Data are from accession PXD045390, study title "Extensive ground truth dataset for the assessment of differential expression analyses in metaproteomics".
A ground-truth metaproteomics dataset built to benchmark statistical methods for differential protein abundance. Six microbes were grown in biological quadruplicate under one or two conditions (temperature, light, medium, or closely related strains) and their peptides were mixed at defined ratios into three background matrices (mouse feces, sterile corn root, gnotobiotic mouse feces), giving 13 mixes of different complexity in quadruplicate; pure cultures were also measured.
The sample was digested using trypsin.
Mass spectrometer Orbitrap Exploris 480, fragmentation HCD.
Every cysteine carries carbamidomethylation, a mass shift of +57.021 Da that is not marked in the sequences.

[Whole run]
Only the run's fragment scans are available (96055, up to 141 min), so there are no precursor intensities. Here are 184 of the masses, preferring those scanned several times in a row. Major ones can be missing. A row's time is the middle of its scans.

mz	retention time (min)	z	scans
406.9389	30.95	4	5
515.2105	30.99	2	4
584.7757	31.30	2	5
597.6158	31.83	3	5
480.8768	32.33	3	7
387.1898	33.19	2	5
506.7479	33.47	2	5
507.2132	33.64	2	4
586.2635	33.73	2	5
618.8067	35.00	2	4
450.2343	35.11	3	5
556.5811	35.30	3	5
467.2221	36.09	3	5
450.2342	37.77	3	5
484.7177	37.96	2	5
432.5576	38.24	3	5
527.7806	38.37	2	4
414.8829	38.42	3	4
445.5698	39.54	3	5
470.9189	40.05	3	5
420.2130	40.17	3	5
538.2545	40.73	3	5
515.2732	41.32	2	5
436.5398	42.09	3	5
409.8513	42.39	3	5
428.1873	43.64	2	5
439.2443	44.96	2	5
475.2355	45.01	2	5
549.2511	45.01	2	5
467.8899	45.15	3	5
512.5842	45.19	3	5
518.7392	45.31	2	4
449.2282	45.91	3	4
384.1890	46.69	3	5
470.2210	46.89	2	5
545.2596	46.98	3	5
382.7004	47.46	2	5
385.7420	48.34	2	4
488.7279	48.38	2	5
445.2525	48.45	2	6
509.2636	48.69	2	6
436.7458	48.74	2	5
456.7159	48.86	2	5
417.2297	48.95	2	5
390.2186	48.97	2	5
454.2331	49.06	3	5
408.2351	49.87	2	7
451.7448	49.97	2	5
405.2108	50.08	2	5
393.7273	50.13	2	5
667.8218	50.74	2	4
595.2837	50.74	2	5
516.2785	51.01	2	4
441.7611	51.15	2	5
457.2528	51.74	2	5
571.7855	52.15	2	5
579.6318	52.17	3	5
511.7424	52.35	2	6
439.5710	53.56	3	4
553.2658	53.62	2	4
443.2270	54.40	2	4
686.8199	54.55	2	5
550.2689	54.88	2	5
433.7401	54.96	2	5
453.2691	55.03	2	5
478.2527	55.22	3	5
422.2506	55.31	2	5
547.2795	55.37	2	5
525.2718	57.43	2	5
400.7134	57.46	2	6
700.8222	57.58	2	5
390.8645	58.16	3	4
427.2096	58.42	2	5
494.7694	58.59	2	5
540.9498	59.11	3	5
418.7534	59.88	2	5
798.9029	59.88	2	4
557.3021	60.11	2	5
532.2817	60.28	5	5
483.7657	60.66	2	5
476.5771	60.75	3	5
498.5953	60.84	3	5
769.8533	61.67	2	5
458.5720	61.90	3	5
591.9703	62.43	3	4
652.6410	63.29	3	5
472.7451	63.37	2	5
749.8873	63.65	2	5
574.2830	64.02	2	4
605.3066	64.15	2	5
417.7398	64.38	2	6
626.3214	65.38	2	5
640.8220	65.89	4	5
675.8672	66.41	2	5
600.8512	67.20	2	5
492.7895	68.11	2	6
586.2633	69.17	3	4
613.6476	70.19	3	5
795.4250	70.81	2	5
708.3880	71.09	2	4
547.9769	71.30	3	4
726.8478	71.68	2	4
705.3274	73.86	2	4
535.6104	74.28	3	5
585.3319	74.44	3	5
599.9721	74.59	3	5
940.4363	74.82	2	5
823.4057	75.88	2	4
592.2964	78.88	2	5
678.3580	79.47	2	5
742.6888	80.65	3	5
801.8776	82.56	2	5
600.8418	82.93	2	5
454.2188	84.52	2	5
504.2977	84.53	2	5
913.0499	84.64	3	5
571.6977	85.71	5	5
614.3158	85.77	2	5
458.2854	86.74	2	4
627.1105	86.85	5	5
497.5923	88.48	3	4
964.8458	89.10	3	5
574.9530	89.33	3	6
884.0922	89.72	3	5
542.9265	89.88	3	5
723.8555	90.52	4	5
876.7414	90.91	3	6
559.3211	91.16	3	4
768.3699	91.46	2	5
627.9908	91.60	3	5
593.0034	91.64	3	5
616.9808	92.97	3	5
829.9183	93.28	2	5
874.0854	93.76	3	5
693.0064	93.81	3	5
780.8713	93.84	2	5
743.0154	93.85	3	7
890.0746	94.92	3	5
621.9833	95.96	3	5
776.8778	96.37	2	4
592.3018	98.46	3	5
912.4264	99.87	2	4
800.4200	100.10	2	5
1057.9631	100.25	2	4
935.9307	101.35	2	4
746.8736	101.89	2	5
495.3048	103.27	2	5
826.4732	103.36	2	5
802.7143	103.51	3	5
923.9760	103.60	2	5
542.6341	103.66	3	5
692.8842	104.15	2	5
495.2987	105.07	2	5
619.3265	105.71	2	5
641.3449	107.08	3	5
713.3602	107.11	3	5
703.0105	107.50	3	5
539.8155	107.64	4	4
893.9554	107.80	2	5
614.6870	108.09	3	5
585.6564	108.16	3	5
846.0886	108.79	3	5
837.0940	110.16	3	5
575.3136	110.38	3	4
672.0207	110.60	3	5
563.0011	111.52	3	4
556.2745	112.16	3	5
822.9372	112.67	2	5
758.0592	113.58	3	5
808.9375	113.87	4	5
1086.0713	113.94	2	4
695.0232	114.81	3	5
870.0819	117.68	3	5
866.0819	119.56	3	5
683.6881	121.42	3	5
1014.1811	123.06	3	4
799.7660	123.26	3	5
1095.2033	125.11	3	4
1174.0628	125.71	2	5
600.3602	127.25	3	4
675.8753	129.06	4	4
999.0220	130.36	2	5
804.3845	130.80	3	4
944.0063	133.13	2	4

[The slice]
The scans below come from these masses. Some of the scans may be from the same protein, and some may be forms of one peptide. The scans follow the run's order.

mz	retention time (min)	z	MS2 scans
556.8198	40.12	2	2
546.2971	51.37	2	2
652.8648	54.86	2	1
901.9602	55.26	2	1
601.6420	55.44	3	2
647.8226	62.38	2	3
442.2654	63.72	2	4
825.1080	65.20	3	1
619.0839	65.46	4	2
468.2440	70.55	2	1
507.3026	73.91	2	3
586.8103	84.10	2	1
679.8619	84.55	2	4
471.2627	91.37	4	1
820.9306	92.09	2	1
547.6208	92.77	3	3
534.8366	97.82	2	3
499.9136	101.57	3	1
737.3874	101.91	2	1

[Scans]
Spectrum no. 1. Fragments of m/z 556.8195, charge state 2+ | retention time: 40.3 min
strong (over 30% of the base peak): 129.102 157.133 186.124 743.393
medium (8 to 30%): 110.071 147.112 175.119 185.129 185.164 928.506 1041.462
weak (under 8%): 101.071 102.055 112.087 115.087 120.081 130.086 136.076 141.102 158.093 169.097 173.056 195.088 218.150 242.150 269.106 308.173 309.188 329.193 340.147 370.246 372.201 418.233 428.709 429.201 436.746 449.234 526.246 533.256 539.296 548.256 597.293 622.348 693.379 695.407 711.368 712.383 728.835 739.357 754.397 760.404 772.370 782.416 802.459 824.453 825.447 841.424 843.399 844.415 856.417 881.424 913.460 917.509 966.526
Hits:
1. ALGKPIDEAAK, 99%
Source protein: Solute-binding component of ABC transporter (RL0518, Q1MLZ2, Rhizobium johnstonii)
What each peak is:
102.055: imm E
129.102: y1-H2O
130.086: y1-NH3
147.112: y1
157.133: a2
185.129: b2
186.124: internal GK
218.150: y2
242.150: b3
370.246: b4
372.201: y7++
418.233: y4
429.201: internal IDEA
533.256: y5
597.293: internal PIDEAA
695.407: b7
743.393: y7
824.453: b8
928.506: y9
966.526: b10

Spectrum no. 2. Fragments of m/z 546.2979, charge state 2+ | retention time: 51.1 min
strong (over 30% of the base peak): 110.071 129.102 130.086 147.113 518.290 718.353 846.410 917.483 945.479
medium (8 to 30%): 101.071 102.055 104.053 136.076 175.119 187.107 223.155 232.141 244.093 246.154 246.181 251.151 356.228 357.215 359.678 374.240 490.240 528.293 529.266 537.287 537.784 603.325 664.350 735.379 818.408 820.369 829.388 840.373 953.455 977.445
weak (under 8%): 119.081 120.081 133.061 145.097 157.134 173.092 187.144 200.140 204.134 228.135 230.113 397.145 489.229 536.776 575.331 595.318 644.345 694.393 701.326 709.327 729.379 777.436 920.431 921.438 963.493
Hits:
1. REGFLDQVK, 99%
Source protein: Solute-binding component of ABC transporter (RL0518, Q1MLZ2, Rhizobium johnstonii)
What each peak is:
101.071: imm Q
102.055: imm E
120.081: imm F
129.102: y1-H2O
130.086: y1-NH3
147.113: y1
200.140: internal QV-CO
228.135: internal QV
244.093: internal DQ
246.181: y2
356.228: y3-H2O
357.215: y3-NH3
359.678: b6++
374.240: y3
490.240: b4
537.287: prec-H2O++
537.784: prec-NH3++
575.331: a5
603.325: b5
701.326: b6-NH3
718.353: b6
829.388: b7-NH3
846.410: b7
917.483: a8
945.479: b8

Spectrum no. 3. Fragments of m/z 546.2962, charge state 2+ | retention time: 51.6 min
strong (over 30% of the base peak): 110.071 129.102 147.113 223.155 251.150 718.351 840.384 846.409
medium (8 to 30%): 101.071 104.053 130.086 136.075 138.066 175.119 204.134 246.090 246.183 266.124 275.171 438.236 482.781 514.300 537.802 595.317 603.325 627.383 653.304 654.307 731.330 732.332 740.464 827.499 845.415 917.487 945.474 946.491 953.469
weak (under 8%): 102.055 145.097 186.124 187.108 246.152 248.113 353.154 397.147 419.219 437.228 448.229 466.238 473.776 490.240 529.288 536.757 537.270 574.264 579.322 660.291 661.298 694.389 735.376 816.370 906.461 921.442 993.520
The same precursor as scan 2 and at about the same time. Recurring here: that scan's b4, b5, b6, b7, b8, y1 and y2.
Hits:
1. REGFLDQVK, 99%
Source protein: Solute-binding component of ABC transporter (RL0518, Q1MLZ2, Rhizobium johnstonii)
What each peak is:
101.071: imm Q
102.055: imm E
129.102: y1-H2O
130.086: y1-NH3
147.113: y1
246.183: y2
490.240: b4
603.325: b5
718.351: b6
846.409: b7
917.487: a8
945.474: b8
Probably co-isolated: HLWSEYAGK (2+, m/z 545.77): y2 204.134, b2 251.150, y3 275.171, b3 437.228, y4 438.236, b5 653.304, y6 654.307, b6 816.370, y7 840.384, y8 953.469

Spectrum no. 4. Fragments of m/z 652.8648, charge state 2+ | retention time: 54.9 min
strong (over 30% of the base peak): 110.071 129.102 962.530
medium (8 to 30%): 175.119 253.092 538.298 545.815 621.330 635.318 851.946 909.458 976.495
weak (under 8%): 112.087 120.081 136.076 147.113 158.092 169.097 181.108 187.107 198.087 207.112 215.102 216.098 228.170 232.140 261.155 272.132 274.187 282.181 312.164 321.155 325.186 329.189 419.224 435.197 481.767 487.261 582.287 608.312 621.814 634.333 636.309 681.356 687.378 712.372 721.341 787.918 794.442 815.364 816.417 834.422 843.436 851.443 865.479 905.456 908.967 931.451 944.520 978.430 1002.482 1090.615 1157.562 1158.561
Hits: not identified

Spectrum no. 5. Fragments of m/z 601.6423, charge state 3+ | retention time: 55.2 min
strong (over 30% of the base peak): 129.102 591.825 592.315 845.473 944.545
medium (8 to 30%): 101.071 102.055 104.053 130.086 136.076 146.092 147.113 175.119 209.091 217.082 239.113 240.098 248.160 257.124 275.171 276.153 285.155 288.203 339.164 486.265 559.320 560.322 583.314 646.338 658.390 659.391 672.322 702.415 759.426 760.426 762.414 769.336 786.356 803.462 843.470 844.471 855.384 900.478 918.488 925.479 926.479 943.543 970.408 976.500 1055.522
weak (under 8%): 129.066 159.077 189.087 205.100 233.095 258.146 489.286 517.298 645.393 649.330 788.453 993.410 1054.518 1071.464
Hits:
1. GEKVEENVDTGANLVTK, 99%
Source protein: Solute-binding component of ABC transporter (RL0518, Q1MLZ2, Rhizobium johnstonii)
What each peak is:
102.055: imm E
129.102: y1-H2O
130.086: y1-NH3
147.113: y1
159.077: a2
248.160: y2
645.393: y6
672.322: b6
702.415: y7
769.336: b7-NH3
786.356: b7
803.462: y8
900.478: y9-H2O
918.488: y9
Probably co-isolated: QPSEIELEGAK (2+, m/z 600.81): y3 275.171, y5 517.298, y6 646.338, y7 759.426

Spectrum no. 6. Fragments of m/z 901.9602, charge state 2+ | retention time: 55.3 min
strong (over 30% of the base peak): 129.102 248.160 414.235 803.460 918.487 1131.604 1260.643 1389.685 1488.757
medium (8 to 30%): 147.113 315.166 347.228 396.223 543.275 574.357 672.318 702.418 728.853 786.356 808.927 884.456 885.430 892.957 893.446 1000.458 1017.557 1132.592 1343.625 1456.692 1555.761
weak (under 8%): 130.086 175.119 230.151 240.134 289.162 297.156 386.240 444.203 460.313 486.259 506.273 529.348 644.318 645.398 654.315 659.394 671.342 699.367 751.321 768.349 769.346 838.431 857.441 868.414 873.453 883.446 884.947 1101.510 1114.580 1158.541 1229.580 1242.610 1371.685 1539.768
Same neutral mass as scan 5, in a different charge state and at about the same time. Recurring here: scan 5's b6, b7, y1, y2, y6, y7, y8 and y9.
Hits:
1. GEKVEENVDTGANLVTK, 99%
Source protein: Solute-binding component of ABC transporter (RL0518, Q1MLZ2, Rhizobium johnstonii)
What each peak is:
129.102: y1-H2O
130.086: y1-NH3
147.113: y1
230.151: y2-H2O
248.160: y2
297.156: b3-H2O
315.166: b3
347.228: y3
386.240: a4
396.223: b4-H2O
414.235: b4
460.313: y4
486.259: internal EKVE
543.275: b5
574.357: y5
645.398: y6
654.315: b6-H2O
672.318: b6
702.418: y7
728.853: b14++
768.349: b7-H2O
769.346: b7-NH3
786.356: b7
803.460: y8
808.927: y15++
857.441: a8
868.414: b8-NH3
873.453: y16++
885.430: b8
892.957: prec-H2O++
893.446: prec-NH3++
918.487: y9
1000.458: b9
1017.557: y10
1101.510: b10
1114.580: y11-NH3
1131.604: y11
1158.541: b11
1260.643: y12
1371.685: y13-H2O
1389.685: y13
1456.692: b14
1488.757: y14
1555.761: b15

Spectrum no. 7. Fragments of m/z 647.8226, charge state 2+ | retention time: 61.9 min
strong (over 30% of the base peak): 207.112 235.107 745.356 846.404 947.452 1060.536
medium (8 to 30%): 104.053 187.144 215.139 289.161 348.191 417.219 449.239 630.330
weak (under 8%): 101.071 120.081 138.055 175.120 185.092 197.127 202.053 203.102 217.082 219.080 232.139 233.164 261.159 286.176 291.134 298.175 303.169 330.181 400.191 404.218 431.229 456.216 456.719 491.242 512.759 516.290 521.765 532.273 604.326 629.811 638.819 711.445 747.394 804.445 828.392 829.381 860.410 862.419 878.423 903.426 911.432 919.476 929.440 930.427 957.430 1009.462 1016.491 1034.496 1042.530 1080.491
Hits:
1. SFLTTDNVQGGR, 99%
Source protein: Solute-binding component of ABC transporter (RL0518, Q1MLZ2, Rhizobium johnstonii)
What each peak is:
101.071: imm Q
120.081: imm F
175.120: y1
185.092: internal TT-H2O
187.144: internal LT-CO
197.127: internal LT-H2O
203.102: internal TT
207.112: a2
215.139: internal LT
217.082: internal TD
232.139: y2
233.164: internal FL-CO
235.107: b2
261.159: internal FL
289.161: y3
330.181: b3-H2O
348.191: b3
400.191: y4-NH3
417.219: y4
431.229: b4-H2O
449.239: b4
516.290: y5
521.765: y10-H2O++
532.273: b5-H2O
630.330: y6
638.819: prec-H2O++
745.356: y7
828.392: y8-H2O
829.381: y8-NH3
846.404: y8
860.410: b8-H2O
878.423: b8
929.440: y9-H2O
930.427: y9-NH3
947.452: y9
1042.530: y10-H2O
1060.536: y10
Probably co-isolated: GAMDDTVIGEGTK (2+, m/z 647.30): y5 491.242, y6 604.326, y8 804.445, y9 919.476, y10 1034.496

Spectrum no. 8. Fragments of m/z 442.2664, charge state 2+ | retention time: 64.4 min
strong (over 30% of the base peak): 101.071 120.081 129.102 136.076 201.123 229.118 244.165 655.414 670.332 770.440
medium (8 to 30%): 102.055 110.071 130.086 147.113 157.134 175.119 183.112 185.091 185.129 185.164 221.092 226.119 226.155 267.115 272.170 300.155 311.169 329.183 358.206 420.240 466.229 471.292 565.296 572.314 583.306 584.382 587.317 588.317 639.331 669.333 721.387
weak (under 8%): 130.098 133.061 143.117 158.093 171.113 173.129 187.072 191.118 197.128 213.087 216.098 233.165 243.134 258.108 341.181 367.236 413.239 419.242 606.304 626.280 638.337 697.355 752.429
Hits:
1. IDALLNPK, 99%
Source protein: Solute-binding component of ABC transporter (RL0518, Q1MLZ2, Rhizobium johnstonii)
What each peak is:
129.102: y1-H2O
130.086: y1-NH3
147.113: y1
157.134: internal AL-CO
185.129: internal AL
187.072: internal DA
201.123: a2
226.155: y2-H2O
229.118: b2
244.165: y2
300.155: b3
341.181: y3-NH3
358.206: y3
413.239: b4
471.292: y4
655.414: y6
752.429: y7-H2O
770.440: y7

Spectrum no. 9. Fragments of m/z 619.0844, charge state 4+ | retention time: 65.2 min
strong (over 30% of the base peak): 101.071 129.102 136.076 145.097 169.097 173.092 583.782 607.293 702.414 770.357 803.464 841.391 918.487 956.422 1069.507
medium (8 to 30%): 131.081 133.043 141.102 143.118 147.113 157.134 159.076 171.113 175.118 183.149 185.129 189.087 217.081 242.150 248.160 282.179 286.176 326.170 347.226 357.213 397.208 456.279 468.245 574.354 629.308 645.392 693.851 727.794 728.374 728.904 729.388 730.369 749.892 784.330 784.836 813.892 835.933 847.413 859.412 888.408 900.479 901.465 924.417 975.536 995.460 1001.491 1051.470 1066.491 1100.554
Relative to scan 6, this peptide measures about 670.40 Da heavier. Shared peaks include that scan's y1, y2, y3, y5, y6, y7, y8 and y9.
Hits:
1. TALAVSKGEKVEENVDTGANLVTK, 99%
Source protein: Solute-binding component of ABC transporter (RL0518, Q1MLZ2, Rhizobium johnstonii)
What each peak is:
129.102: y1-H2O
145.097: a2
147.113: y1
173.092: b2
248.160: y2
286.176: b3
347.226: y3
357.213: b4
456.279: b5
574.354: y5
645.392: y6
702.414: y7
803.464: y8
835.933: b16++
900.479: y9-H2O
901.465: y9-NH3
918.487: y9

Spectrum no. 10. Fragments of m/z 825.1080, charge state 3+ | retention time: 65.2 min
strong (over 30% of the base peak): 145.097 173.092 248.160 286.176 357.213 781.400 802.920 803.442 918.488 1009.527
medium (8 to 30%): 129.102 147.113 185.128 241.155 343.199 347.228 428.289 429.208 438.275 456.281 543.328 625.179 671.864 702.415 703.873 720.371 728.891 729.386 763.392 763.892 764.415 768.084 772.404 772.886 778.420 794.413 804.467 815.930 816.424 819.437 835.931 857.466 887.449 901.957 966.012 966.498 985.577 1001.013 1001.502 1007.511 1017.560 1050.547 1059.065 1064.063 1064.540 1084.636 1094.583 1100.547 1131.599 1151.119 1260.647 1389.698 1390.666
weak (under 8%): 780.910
The same neutral mass as scan 9, at another charge and at about the same time. The peaks in common include that scan's b4, b5, b16++, y1, y2, y3, y7 and y9.
Hits:
1. TALAVSKGEKVEENVDTGANLVTK, 99%
Source protein: Solute-binding component of ABC transporter (RL0518, Q1MLZ2, Rhizobium johnstonii)
What each peak is:
129.102: y1-H2O
145.097: a2
147.113: y1
173.092: b2
185.128: internal AL
248.160: y2
286.176: b3
343.199: y7-NH3++
347.228: y3
357.213: b4
428.289: a5
438.275: b5-H2O
456.281: b5
671.864: b13++
702.415: y7
720.371: b14-NH3++
728.891: b14++
729.386: b14++ M+1
778.420: b15++
819.437: prec-NH3+++
835.931: b16++
857.466: b9
901.957: y17++
918.488: y9
966.012: y18++
985.577: b10
1001.013: y19-NH3++
1007.511: b20++
1009.527: y19++
1017.560: y10
1050.547: y20-NH3++
1059.065: y20++
1064.063: b21++
1084.636: b11
1094.583: y21++
1131.599: y11
1151.119: y22++
1260.647: y12
1389.698: y13

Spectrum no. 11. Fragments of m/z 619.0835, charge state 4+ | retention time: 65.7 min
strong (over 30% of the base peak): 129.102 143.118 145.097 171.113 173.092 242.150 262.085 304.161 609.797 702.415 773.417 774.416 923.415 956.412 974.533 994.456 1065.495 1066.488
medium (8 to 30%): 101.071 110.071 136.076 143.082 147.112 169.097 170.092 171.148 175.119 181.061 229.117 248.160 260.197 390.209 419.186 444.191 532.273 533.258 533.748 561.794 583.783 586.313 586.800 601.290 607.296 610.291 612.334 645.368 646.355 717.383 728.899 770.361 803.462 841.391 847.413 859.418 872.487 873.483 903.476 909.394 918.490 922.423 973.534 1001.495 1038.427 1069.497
The same neutral mass as scan 10, at another charge. Recurring here: that scan's b2, y1, y2, y7 and y9.
Hits:
1. TALAVSKGEKVEENVDTGANLVTK, 90%
Source protein: Solute-binding component of ABC transporter (RL0518, Q1MLZ2, Rhizobium johnstonii)
What each peak is:
129.102: y1-H2O
145.097: a2
147.112: y1
173.092: b2
248.160: y2
702.415: y7
803.462: y8
918.490: y9

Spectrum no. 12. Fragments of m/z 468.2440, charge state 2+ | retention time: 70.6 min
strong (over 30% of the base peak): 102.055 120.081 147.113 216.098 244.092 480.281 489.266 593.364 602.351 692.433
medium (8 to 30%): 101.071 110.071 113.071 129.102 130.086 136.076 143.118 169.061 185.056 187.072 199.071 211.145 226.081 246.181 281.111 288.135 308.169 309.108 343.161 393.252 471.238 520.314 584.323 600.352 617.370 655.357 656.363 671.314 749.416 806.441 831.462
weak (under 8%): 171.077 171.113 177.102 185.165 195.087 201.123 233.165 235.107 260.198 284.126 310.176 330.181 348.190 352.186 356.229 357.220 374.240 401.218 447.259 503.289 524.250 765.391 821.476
Compared with scan 2, this peptide measures about 156.11 Da lighter. The peaks in common include scan 2's y1, y2 and y3.
Hits:
1. EGFLDQVK, 99%
Source protein: Solute-binding component of ABC transporter (RL0518, Q1MLZ2, Rhizobium johnstonii)
What each peak is:
101.071: imm Q
102.055: a1
120.081: imm F
129.102: y1-H2O
130.086: y1-NH3
147.113: y1
169.061: b2-H2O
187.072: b2
246.181: y2
343.161: internal DQV
356.229: y3-H2O
374.240: y3
489.266: y4
602.351: y5
749.416: y6
806.441: y7
Probably co-isolated: GHLYIAQPPLYK (3+, m/z 467.26): b2 195.087, b3 308.169, y2 310.176, b4 471.238, y4 520.314, b5 584.323, y5 617.370, b6 655.357

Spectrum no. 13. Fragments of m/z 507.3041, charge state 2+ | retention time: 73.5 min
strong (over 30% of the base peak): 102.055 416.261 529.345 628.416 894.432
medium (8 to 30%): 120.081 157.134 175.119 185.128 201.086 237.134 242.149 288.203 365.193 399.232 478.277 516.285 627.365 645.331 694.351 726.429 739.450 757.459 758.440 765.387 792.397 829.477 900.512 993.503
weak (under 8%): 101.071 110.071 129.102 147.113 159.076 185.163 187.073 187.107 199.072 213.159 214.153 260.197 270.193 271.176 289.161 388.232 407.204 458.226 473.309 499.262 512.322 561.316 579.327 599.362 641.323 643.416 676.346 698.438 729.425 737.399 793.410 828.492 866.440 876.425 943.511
Hits:
1. IAADGLAAAIK, 90%
Source protein: Solute-binding component of ABC transporter (RL0518, Q1MLZ2, Rhizobium johnstonii)
What each peak is:
129.102: y1-H2O
147.113: y1
157.134: a2
185.128: b2
260.197: y2
473.309: y5
643.416: y7
758.440: y8
829.477: y9
900.512: y10
Probably co-isolated: VHQLTDAEVLQIR (3+, m/z 507.95): y1 175.119, b2 237.134, y2 288.203, b3 365.193, y3 416.261, b4 478.277, y4 529.345, b5 579.327, y5 628.416, b6 694.351, y6 757.459, b7 765.387, y7 828.492, b8 894.432, b9 993.503

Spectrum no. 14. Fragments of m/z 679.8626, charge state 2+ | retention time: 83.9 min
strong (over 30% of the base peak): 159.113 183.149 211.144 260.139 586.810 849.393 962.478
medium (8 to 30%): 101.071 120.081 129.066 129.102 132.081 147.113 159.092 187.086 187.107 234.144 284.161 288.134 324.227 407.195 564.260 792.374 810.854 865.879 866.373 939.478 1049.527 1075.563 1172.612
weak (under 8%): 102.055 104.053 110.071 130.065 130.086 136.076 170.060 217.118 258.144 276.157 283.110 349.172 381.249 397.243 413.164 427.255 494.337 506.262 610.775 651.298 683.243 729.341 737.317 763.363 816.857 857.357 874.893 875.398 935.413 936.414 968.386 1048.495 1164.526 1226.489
Hits:
1. SVPIIGIDSGADSK, 99%
Source protein: Solute-binding component of ABC transporter (RL0518, Q1MLZ2, Rhizobium johnstonii)
What each peak is:
101.071: internal GA-CO
129.066: internal GA
129.102: y1-H2O
130.086: y1-NH3
147.113: y1
159.113: a2
183.149: internal PI-CO
187.107: b2
211.144: internal PI
217.118: y2-NH3
234.144: y2
284.161: b3
324.227: internal PII
349.172: y3
381.249: internal PIIG
397.243: b4
494.337: internal PIIGI
564.260: y6
586.810: y12++
792.374: y8
849.393: y9
962.478: y10
1075.563: y11
1172.612: y12
Probably co-isolated: TWQFGDHDLGDEQVMEK (3+, m/z 678.97): y2 276.157, b2 288.134, y3 407.195, y4 506.262, y6 763.363, y8 935.413, y9 1048.495

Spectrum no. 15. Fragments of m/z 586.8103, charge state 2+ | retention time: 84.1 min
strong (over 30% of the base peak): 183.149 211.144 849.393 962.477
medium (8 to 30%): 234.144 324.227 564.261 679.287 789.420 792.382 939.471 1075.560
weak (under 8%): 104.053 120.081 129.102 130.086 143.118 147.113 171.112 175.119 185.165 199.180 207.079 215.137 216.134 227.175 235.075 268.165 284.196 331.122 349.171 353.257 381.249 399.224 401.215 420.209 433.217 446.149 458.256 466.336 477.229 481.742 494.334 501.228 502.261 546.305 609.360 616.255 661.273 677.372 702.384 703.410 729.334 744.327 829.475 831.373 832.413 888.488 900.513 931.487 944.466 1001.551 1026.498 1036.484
Compared with scan 14, the neutral mass is about 186.10 Da lighter. Recurring here: that scan's y1, y2, y3, y6, y9, y10 and y11. Moved by the same mass: that scan's b4 to 211.144 (b2 here).
Hits:
1. PIIGIDSGADSK, 99%
Source protein: Solute-binding component of ABC transporter (RL0518, Q1MLZ2, Rhizobium johnstonii)
What each peak is:
129.102: y1-H2O
130.086: y1-NH3
143.118: internal IG-CO
147.113: y1
171.112: internal IG
183.149: a2
199.180: internal II-CO
211.144: b2
216.134: y2-H2O
227.175: internal II
234.144: y2
284.196: internal IIG
324.227: b3
331.122: internal DSGA
349.171: y3
353.257: a4
381.249: b4
399.224: internal IGID
420.209: y4
466.336: a5
477.229: y5
481.742: y10++
494.334: b5
564.261: y6
609.360: b6
661.273: y7-H2O
679.287: y7
849.393: y9
939.471: b10
944.466: y10-H2O
962.477: y10
1075.560: y11

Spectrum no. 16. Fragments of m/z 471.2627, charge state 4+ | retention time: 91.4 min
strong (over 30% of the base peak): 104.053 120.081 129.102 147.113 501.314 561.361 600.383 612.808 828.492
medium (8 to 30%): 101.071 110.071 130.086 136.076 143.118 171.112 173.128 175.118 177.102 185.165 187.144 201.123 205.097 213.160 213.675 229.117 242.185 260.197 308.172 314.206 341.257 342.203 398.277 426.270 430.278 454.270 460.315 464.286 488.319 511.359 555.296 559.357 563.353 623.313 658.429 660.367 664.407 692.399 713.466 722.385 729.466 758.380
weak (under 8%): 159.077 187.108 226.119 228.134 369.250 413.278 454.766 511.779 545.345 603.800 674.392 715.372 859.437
Hits:
1. IKVIGFDSDDKTVGFLK, 99%
Source protein: Solute-binding component of ABC transporter (RL0518, Q1MLZ2, Rhizobium johnstonii)
What each peak is:
120.081: imm F
129.102: y1-H2O
130.086: y1-NH3
147.113: y1
242.185: b2
260.197: y2
341.257: b3
398.277: internal KVIG
454.270: y8++
464.286: y4
511.359: b5
511.779: y9++
555.296: y10++
563.353: y5
603.800: y11-H2O++
612.808: y11++
658.429: b6
664.407: y6
Probably co-isolated: TLHGVDVMTSILK (3+, m/z 471.93): y4 460.315, y5 561.361, b6 623.313, y6 692.399, b7 722.385

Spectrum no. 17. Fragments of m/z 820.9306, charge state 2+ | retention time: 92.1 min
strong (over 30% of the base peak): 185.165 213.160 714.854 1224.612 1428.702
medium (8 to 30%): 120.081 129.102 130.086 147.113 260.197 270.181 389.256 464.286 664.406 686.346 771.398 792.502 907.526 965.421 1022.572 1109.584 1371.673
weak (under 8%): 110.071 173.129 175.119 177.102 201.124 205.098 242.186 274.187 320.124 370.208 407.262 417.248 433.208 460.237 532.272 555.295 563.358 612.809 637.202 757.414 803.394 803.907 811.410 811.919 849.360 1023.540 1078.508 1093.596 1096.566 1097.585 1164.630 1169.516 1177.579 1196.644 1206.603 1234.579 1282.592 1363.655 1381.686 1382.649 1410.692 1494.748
Against scan 16, this peptide measures about 241.18 Da lighter. Recurring here: scan 16's y1, y2, y4, y5, y6, y10++ and y11++. Shifted by that mass: scan 16's b5 to 270.181 (b3 here), b6 to 417.248 (b4 here).
Hits:
1. VIGFDSDDKTVGFLK, 99%
Source protein: Solute-binding component of ABC transporter (RL0518, Q1MLZ2, Rhizobium johnstonii)
What each peak is:
120.081: imm F
129.102: y1-H2O
130.086: y1-NH3
147.113: y1
173.129: internal TV-CO
177.102: internal GF-CO
185.165: a2
201.124: internal TV
205.098: internal GF
213.160: b2
242.186: a3
260.197: y2
270.181: b3
320.124: internal GFD
389.256: y3-H2O
407.262: y3
417.248: b4
433.208: internal IGFD
464.286: y4
532.272: b5
555.295: y10++
563.358: y5
612.809: y11++
664.406: y6
686.346: y12++
714.854: y13++
771.398: y14++
792.502: y7
811.919: prec-H2O++
849.360: b8
907.526: y8
1078.508: b10
1109.584: y10
1177.579: b11
1206.603: y11-H2O
1224.612: y11
1234.579: b12
1363.655: b13-H2O
1371.673: y12
1410.692: y13-H2O
1428.702: y13
1494.748: b14

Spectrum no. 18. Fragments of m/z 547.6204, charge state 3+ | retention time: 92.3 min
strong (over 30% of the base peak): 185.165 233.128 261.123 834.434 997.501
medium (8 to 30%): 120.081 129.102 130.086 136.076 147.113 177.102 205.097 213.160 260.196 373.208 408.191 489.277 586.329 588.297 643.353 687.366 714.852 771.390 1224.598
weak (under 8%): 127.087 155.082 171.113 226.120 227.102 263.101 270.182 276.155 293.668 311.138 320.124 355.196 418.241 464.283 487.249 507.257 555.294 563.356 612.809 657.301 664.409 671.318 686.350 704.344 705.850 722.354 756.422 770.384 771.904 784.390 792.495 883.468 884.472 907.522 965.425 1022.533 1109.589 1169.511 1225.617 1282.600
Same neutral mass as scan 17, at another charge and at about the same time. The peaks in common include scan 17's y8, y10, y10++, y11, y11++, y12++, y13++ and y14++.
Hits:
1. VIGFDSDDKTVGFLK, 99%
Source protein: Solute-binding component of ABC transporter (RL0518, Q1MLZ2, Rhizobium johnstonii)
What each peak is:
120.081: imm F
129.102: y1-H2O
130.086: y1-NH3
147.113: y1
185.165: a2
213.160: b2
260.196: y2
270.182: b3
320.124: internal GFD
464.283: y4
555.294: y10++
563.356: y5
612.809: y11++
664.409: y6
686.350: y12++
705.850: y13-H2O++
714.852: y13++
771.390: y14++
792.495: y7
907.522: y8
1022.533: y9
1109.589: y10
1224.598: y11
Probably co-isolated: VSADHFLLLGPAGSVR (3+, m/z 546.97): y4 418.241, y5 489.277, y6 586.329, y7 643.353, b6 657.301, b7 770.384, b8 883.468

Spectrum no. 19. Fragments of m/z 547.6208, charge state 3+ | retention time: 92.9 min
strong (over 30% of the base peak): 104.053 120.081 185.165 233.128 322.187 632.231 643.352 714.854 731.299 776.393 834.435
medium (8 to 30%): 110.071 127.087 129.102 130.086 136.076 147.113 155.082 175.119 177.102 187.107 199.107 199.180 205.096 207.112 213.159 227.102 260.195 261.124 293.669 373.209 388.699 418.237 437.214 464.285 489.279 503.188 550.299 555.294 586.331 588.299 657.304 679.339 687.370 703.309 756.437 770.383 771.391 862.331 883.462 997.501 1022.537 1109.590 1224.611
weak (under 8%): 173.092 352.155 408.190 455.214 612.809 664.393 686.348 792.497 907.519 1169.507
Same precursor as scan 18. Shared peaks include that scan's y9, y10, y10++, y11, y11++, y12++, y13++ and y14++.
Hits:
1. VIGFDSDDKTVGFLK, 99%
Source protein: Solute-binding component of ABC transporter (RL0518, Q1MLZ2, Rhizobium johnstonii)
What each peak is:
120.081: imm F
129.102: y1-H2O
130.086: y1-NH3
147.113: y1
185.165: a2
213.159: b2
260.195: y2
464.285: y4
555.294: y10++
612.809: y11++
664.393: y6
686.348: y12++
714.854: y13++
771.391: y14++
792.497: y7
907.519: y8
1022.537: y9
1109.590: y10
1224.611: y11
Probably co-isolated: DSYHEVMPEIDFR (3+, m/z 546.58): y1 175.119, y2 322.187, y3 437.214, b4 503.188, y4 550.299, b5 632.231, y5 679.339, b6 731.299, y6 776.393

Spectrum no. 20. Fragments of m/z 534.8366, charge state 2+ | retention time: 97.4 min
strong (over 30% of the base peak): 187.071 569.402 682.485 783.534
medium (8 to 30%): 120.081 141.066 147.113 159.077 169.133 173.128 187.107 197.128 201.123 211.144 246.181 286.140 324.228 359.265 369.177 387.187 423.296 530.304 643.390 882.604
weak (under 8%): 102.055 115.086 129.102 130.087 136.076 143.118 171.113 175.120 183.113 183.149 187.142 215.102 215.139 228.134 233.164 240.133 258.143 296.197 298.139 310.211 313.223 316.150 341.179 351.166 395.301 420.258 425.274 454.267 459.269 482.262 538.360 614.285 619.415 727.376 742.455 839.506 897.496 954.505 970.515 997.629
Hits:
1. ADVTIPIIVK, 99%
Source protein: Solute-binding component of ABC transporter (RL0518, Q1MLZ2, Rhizobium johnstonii)
What each peak is:
129.102: y1-H2O
130.087: y1-NH3
147.113: y1
159.077: a2
173.128: internal VT-CO
183.113: internal VT-H2O
183.149: internal IP-CO
187.071: b2
187.107: internal DV-CO
187.142: internal TI-CO
197.128: internal TI-H2O
201.123: internal VT
211.144: internal IP
215.102: internal DV
215.139: internal TI
246.181: y2
258.143: a3
286.140: b3
298.139: internal DVT-H2O
316.150: internal DVT
324.228: internal IPI
359.265: y3
369.177: b4-H2O
387.187: b4
423.296: internal PIIV
425.274: internal TIPI
482.262: b5-H2O
569.402: y5
682.485: y6
783.534: y7
882.604: y8
997.629: y9

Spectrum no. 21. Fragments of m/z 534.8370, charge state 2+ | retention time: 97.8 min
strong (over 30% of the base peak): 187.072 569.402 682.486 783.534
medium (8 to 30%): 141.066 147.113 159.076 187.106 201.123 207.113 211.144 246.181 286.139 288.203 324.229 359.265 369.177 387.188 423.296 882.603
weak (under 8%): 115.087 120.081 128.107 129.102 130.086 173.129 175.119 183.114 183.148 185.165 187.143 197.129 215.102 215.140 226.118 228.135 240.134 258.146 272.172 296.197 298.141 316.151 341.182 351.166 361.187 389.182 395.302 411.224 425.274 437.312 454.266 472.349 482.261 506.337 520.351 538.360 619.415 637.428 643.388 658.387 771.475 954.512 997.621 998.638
The same precursor as scan 20 and at about the same time. Shared peaks include that scan's y1, y2, y3, y5, y6, y7, y8 and y9.
Hits:
1. ADVTIPIIVK, 99%
Source protein: Solute-binding component of ABC transporter (RL0518, Q1MLZ2, Rhizobium johnstonii)
What each peak is:
129.102: y1-H2O
130.086: y1-NH3
147.113: y1
159.076: a2
173.129: internal VT-CO
183.114: internal VT-H2O
183.148: internal IP-CO
187.072: b2
187.106: internal DV-CO
187.143: internal TI-CO
197.129: internal TI-H2O
201.123: internal VT
211.144: internal IP
215.102: internal DV
215.140: internal TI
246.181: y2
258.146: a3
286.139: b3
298.141: internal DVT-H2O
316.151: internal DVT
324.229: internal IPI
359.265: y3
369.177: b4-H2O
387.188: b4
423.296: internal PIIV
425.274: internal TIPI
437.312: internal IPII
472.349: y4
482.261: b5-H2O
569.402: y5
682.486: y6
783.534: y7
882.603: y8
997.621: y9

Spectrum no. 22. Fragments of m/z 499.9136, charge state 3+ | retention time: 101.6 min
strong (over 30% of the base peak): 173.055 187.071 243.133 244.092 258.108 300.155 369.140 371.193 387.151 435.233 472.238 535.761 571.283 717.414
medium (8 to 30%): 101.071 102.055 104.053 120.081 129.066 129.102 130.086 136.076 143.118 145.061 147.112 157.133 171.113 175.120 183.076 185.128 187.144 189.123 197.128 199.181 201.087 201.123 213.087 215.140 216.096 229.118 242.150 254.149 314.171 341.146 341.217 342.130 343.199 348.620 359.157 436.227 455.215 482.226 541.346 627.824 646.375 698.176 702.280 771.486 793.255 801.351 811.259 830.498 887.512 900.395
Hits:
1. DGAIAGLVVQDPYR with an aluminium ion in place of three protons (+23.958 Da) (unlocalised), 90%
Source protein: Solute-binding component of ABC transporter (RL0518, Q1MLZ2, Rhizobium johnstonii)
What each peak is:
101.071: imm Q
136.076: imm Y
145.061: a2
173.055: b2
175.120: y1
216.096: a3
242.150: internal GAI
244.092: b3
341.217: internal AGLV
435.233: y3
535.761: y9++
571.283: y10++
627.824: y11++
702.280: y5
801.351: y6

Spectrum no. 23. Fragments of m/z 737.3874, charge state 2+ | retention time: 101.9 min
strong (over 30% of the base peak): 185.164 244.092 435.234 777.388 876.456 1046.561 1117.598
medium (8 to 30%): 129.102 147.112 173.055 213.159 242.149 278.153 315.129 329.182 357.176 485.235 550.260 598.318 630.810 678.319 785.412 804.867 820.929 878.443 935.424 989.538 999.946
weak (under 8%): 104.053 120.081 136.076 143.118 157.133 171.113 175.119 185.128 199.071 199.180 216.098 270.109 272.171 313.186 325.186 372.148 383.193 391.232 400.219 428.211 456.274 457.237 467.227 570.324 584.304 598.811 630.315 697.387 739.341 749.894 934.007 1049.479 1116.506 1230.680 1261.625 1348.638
Against scan 22, this peptide measures about 23.96 Da lighter. Shared peaks include that scan's b2, b3, y1 and y3. Shifted by that mass: that scan's y5 to 678.319, y6 to 777.388.
Hits:
1. DGAIAGLVVQDPYR, 99%
Source protein: Solute-binding component of ABC transporter (RL0518, Q1MLZ2, Rhizobium johnstonii)
What each peak is:
136.076: imm Y
143.118: internal GL-CO
157.133: internal AI-CO
171.113: internal GL
173.055: b2
175.119: y1
185.128: internal AI
185.164: internal LV-CO
213.159: internal LV
216.098: a3
242.149: internal GAI
244.092: b3
313.186: internal GAIA
329.182: a4
357.176: b4
400.219: a5
428.211: b5
435.234: y3
457.237: a6
467.227: b6-H2O
485.235: b6
550.260: y4
570.324: a7
598.318: b7
678.319: y5
697.387: b8
777.388: y6
876.456: y7
989.538: y8
1046.561: y9
1117.598: y10
1230.680: y11

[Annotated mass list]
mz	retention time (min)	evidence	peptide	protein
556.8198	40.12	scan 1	ALGKPIDEAAK	Solute-binding component of ABC transporter (Q1MLZ2)
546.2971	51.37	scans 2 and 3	REGFLDQVK	Solute-binding component of ABC transporter (Q1MLZ2)
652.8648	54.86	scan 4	no label	-
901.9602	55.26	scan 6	GEKVEENVDTGANLVTK	Solute-binding component of ABC transporter (Q1MLZ2)
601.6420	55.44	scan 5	GEKVEENVDTGANLVTK	Solute-binding component of ABC transporter (Q1MLZ2)
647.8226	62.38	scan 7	SFLTTDNVQGGR	Solute-binding component of ABC transporter (Q1MLZ2)
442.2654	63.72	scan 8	IDALLNPK	Solute-binding component of ABC transporter (Q1MLZ2)
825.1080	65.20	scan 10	TALAVSKGEKVEENVDTGANLVTK	Solute-binding component of ABC transporter (Q1MLZ2)
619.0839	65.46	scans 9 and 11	TALAVSKGEKVEENVDTGANLVTK	Solute-binding component of ABC transporter (Q1MLZ2)
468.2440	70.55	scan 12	EGFLDQVK	Solute-binding component of ABC transporter (Q1MLZ2)
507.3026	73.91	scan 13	IAADGLAAAIK	Solute-binding component of ABC transporter (Q1MLZ2)
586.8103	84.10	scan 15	PIIGIDSGADSK	Solute-binding component of ABC transporter (Q1MLZ2)
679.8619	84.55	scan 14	SVPIIGIDSGADSK	Solute-binding component of ABC transporter (Q1MLZ2)
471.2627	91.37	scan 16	IKVIGFDSDDKTVGFLK	Solute-binding component of ABC transporter (Q1MLZ2)
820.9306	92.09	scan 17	VIGFDSDDKTVGFLK	Solute-binding component of ABC transporter (Q1MLZ2)
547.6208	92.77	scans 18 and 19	VIGFDSDDKTVGFLK	Solute-binding component of ABC transporter (Q1MLZ2)
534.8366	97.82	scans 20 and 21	ADVTIPIIVK	Solute-binding component of ABC transporter (Q1MLZ2)
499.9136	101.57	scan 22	DGAIAGLVVQDPYR + an aluminium ion in place of three protons (+23.958 Da) (site open)	Solute-binding component of ABC transporter (Q1MLZ2)
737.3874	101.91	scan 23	DGAIAGLVVQDPYR	Solute-binding component of ABC transporter (Q1MLZ2)

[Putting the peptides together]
- Scans 1, 2, 3, 5, 6, 7, 8, 9, 10, 11, 12, 13, 14, 15, 16, 17, 18, 19, 20, 21, 22 and 23: 14 peptides of Solute-binding component of ABC transporter (RL0518, Q1MLZ2, Rhizobium johnstonii). These scans cover residues 33-42, 105-129, 133-155, 181-189, 251-281, 289-312 and 320-327 of its 329 residues.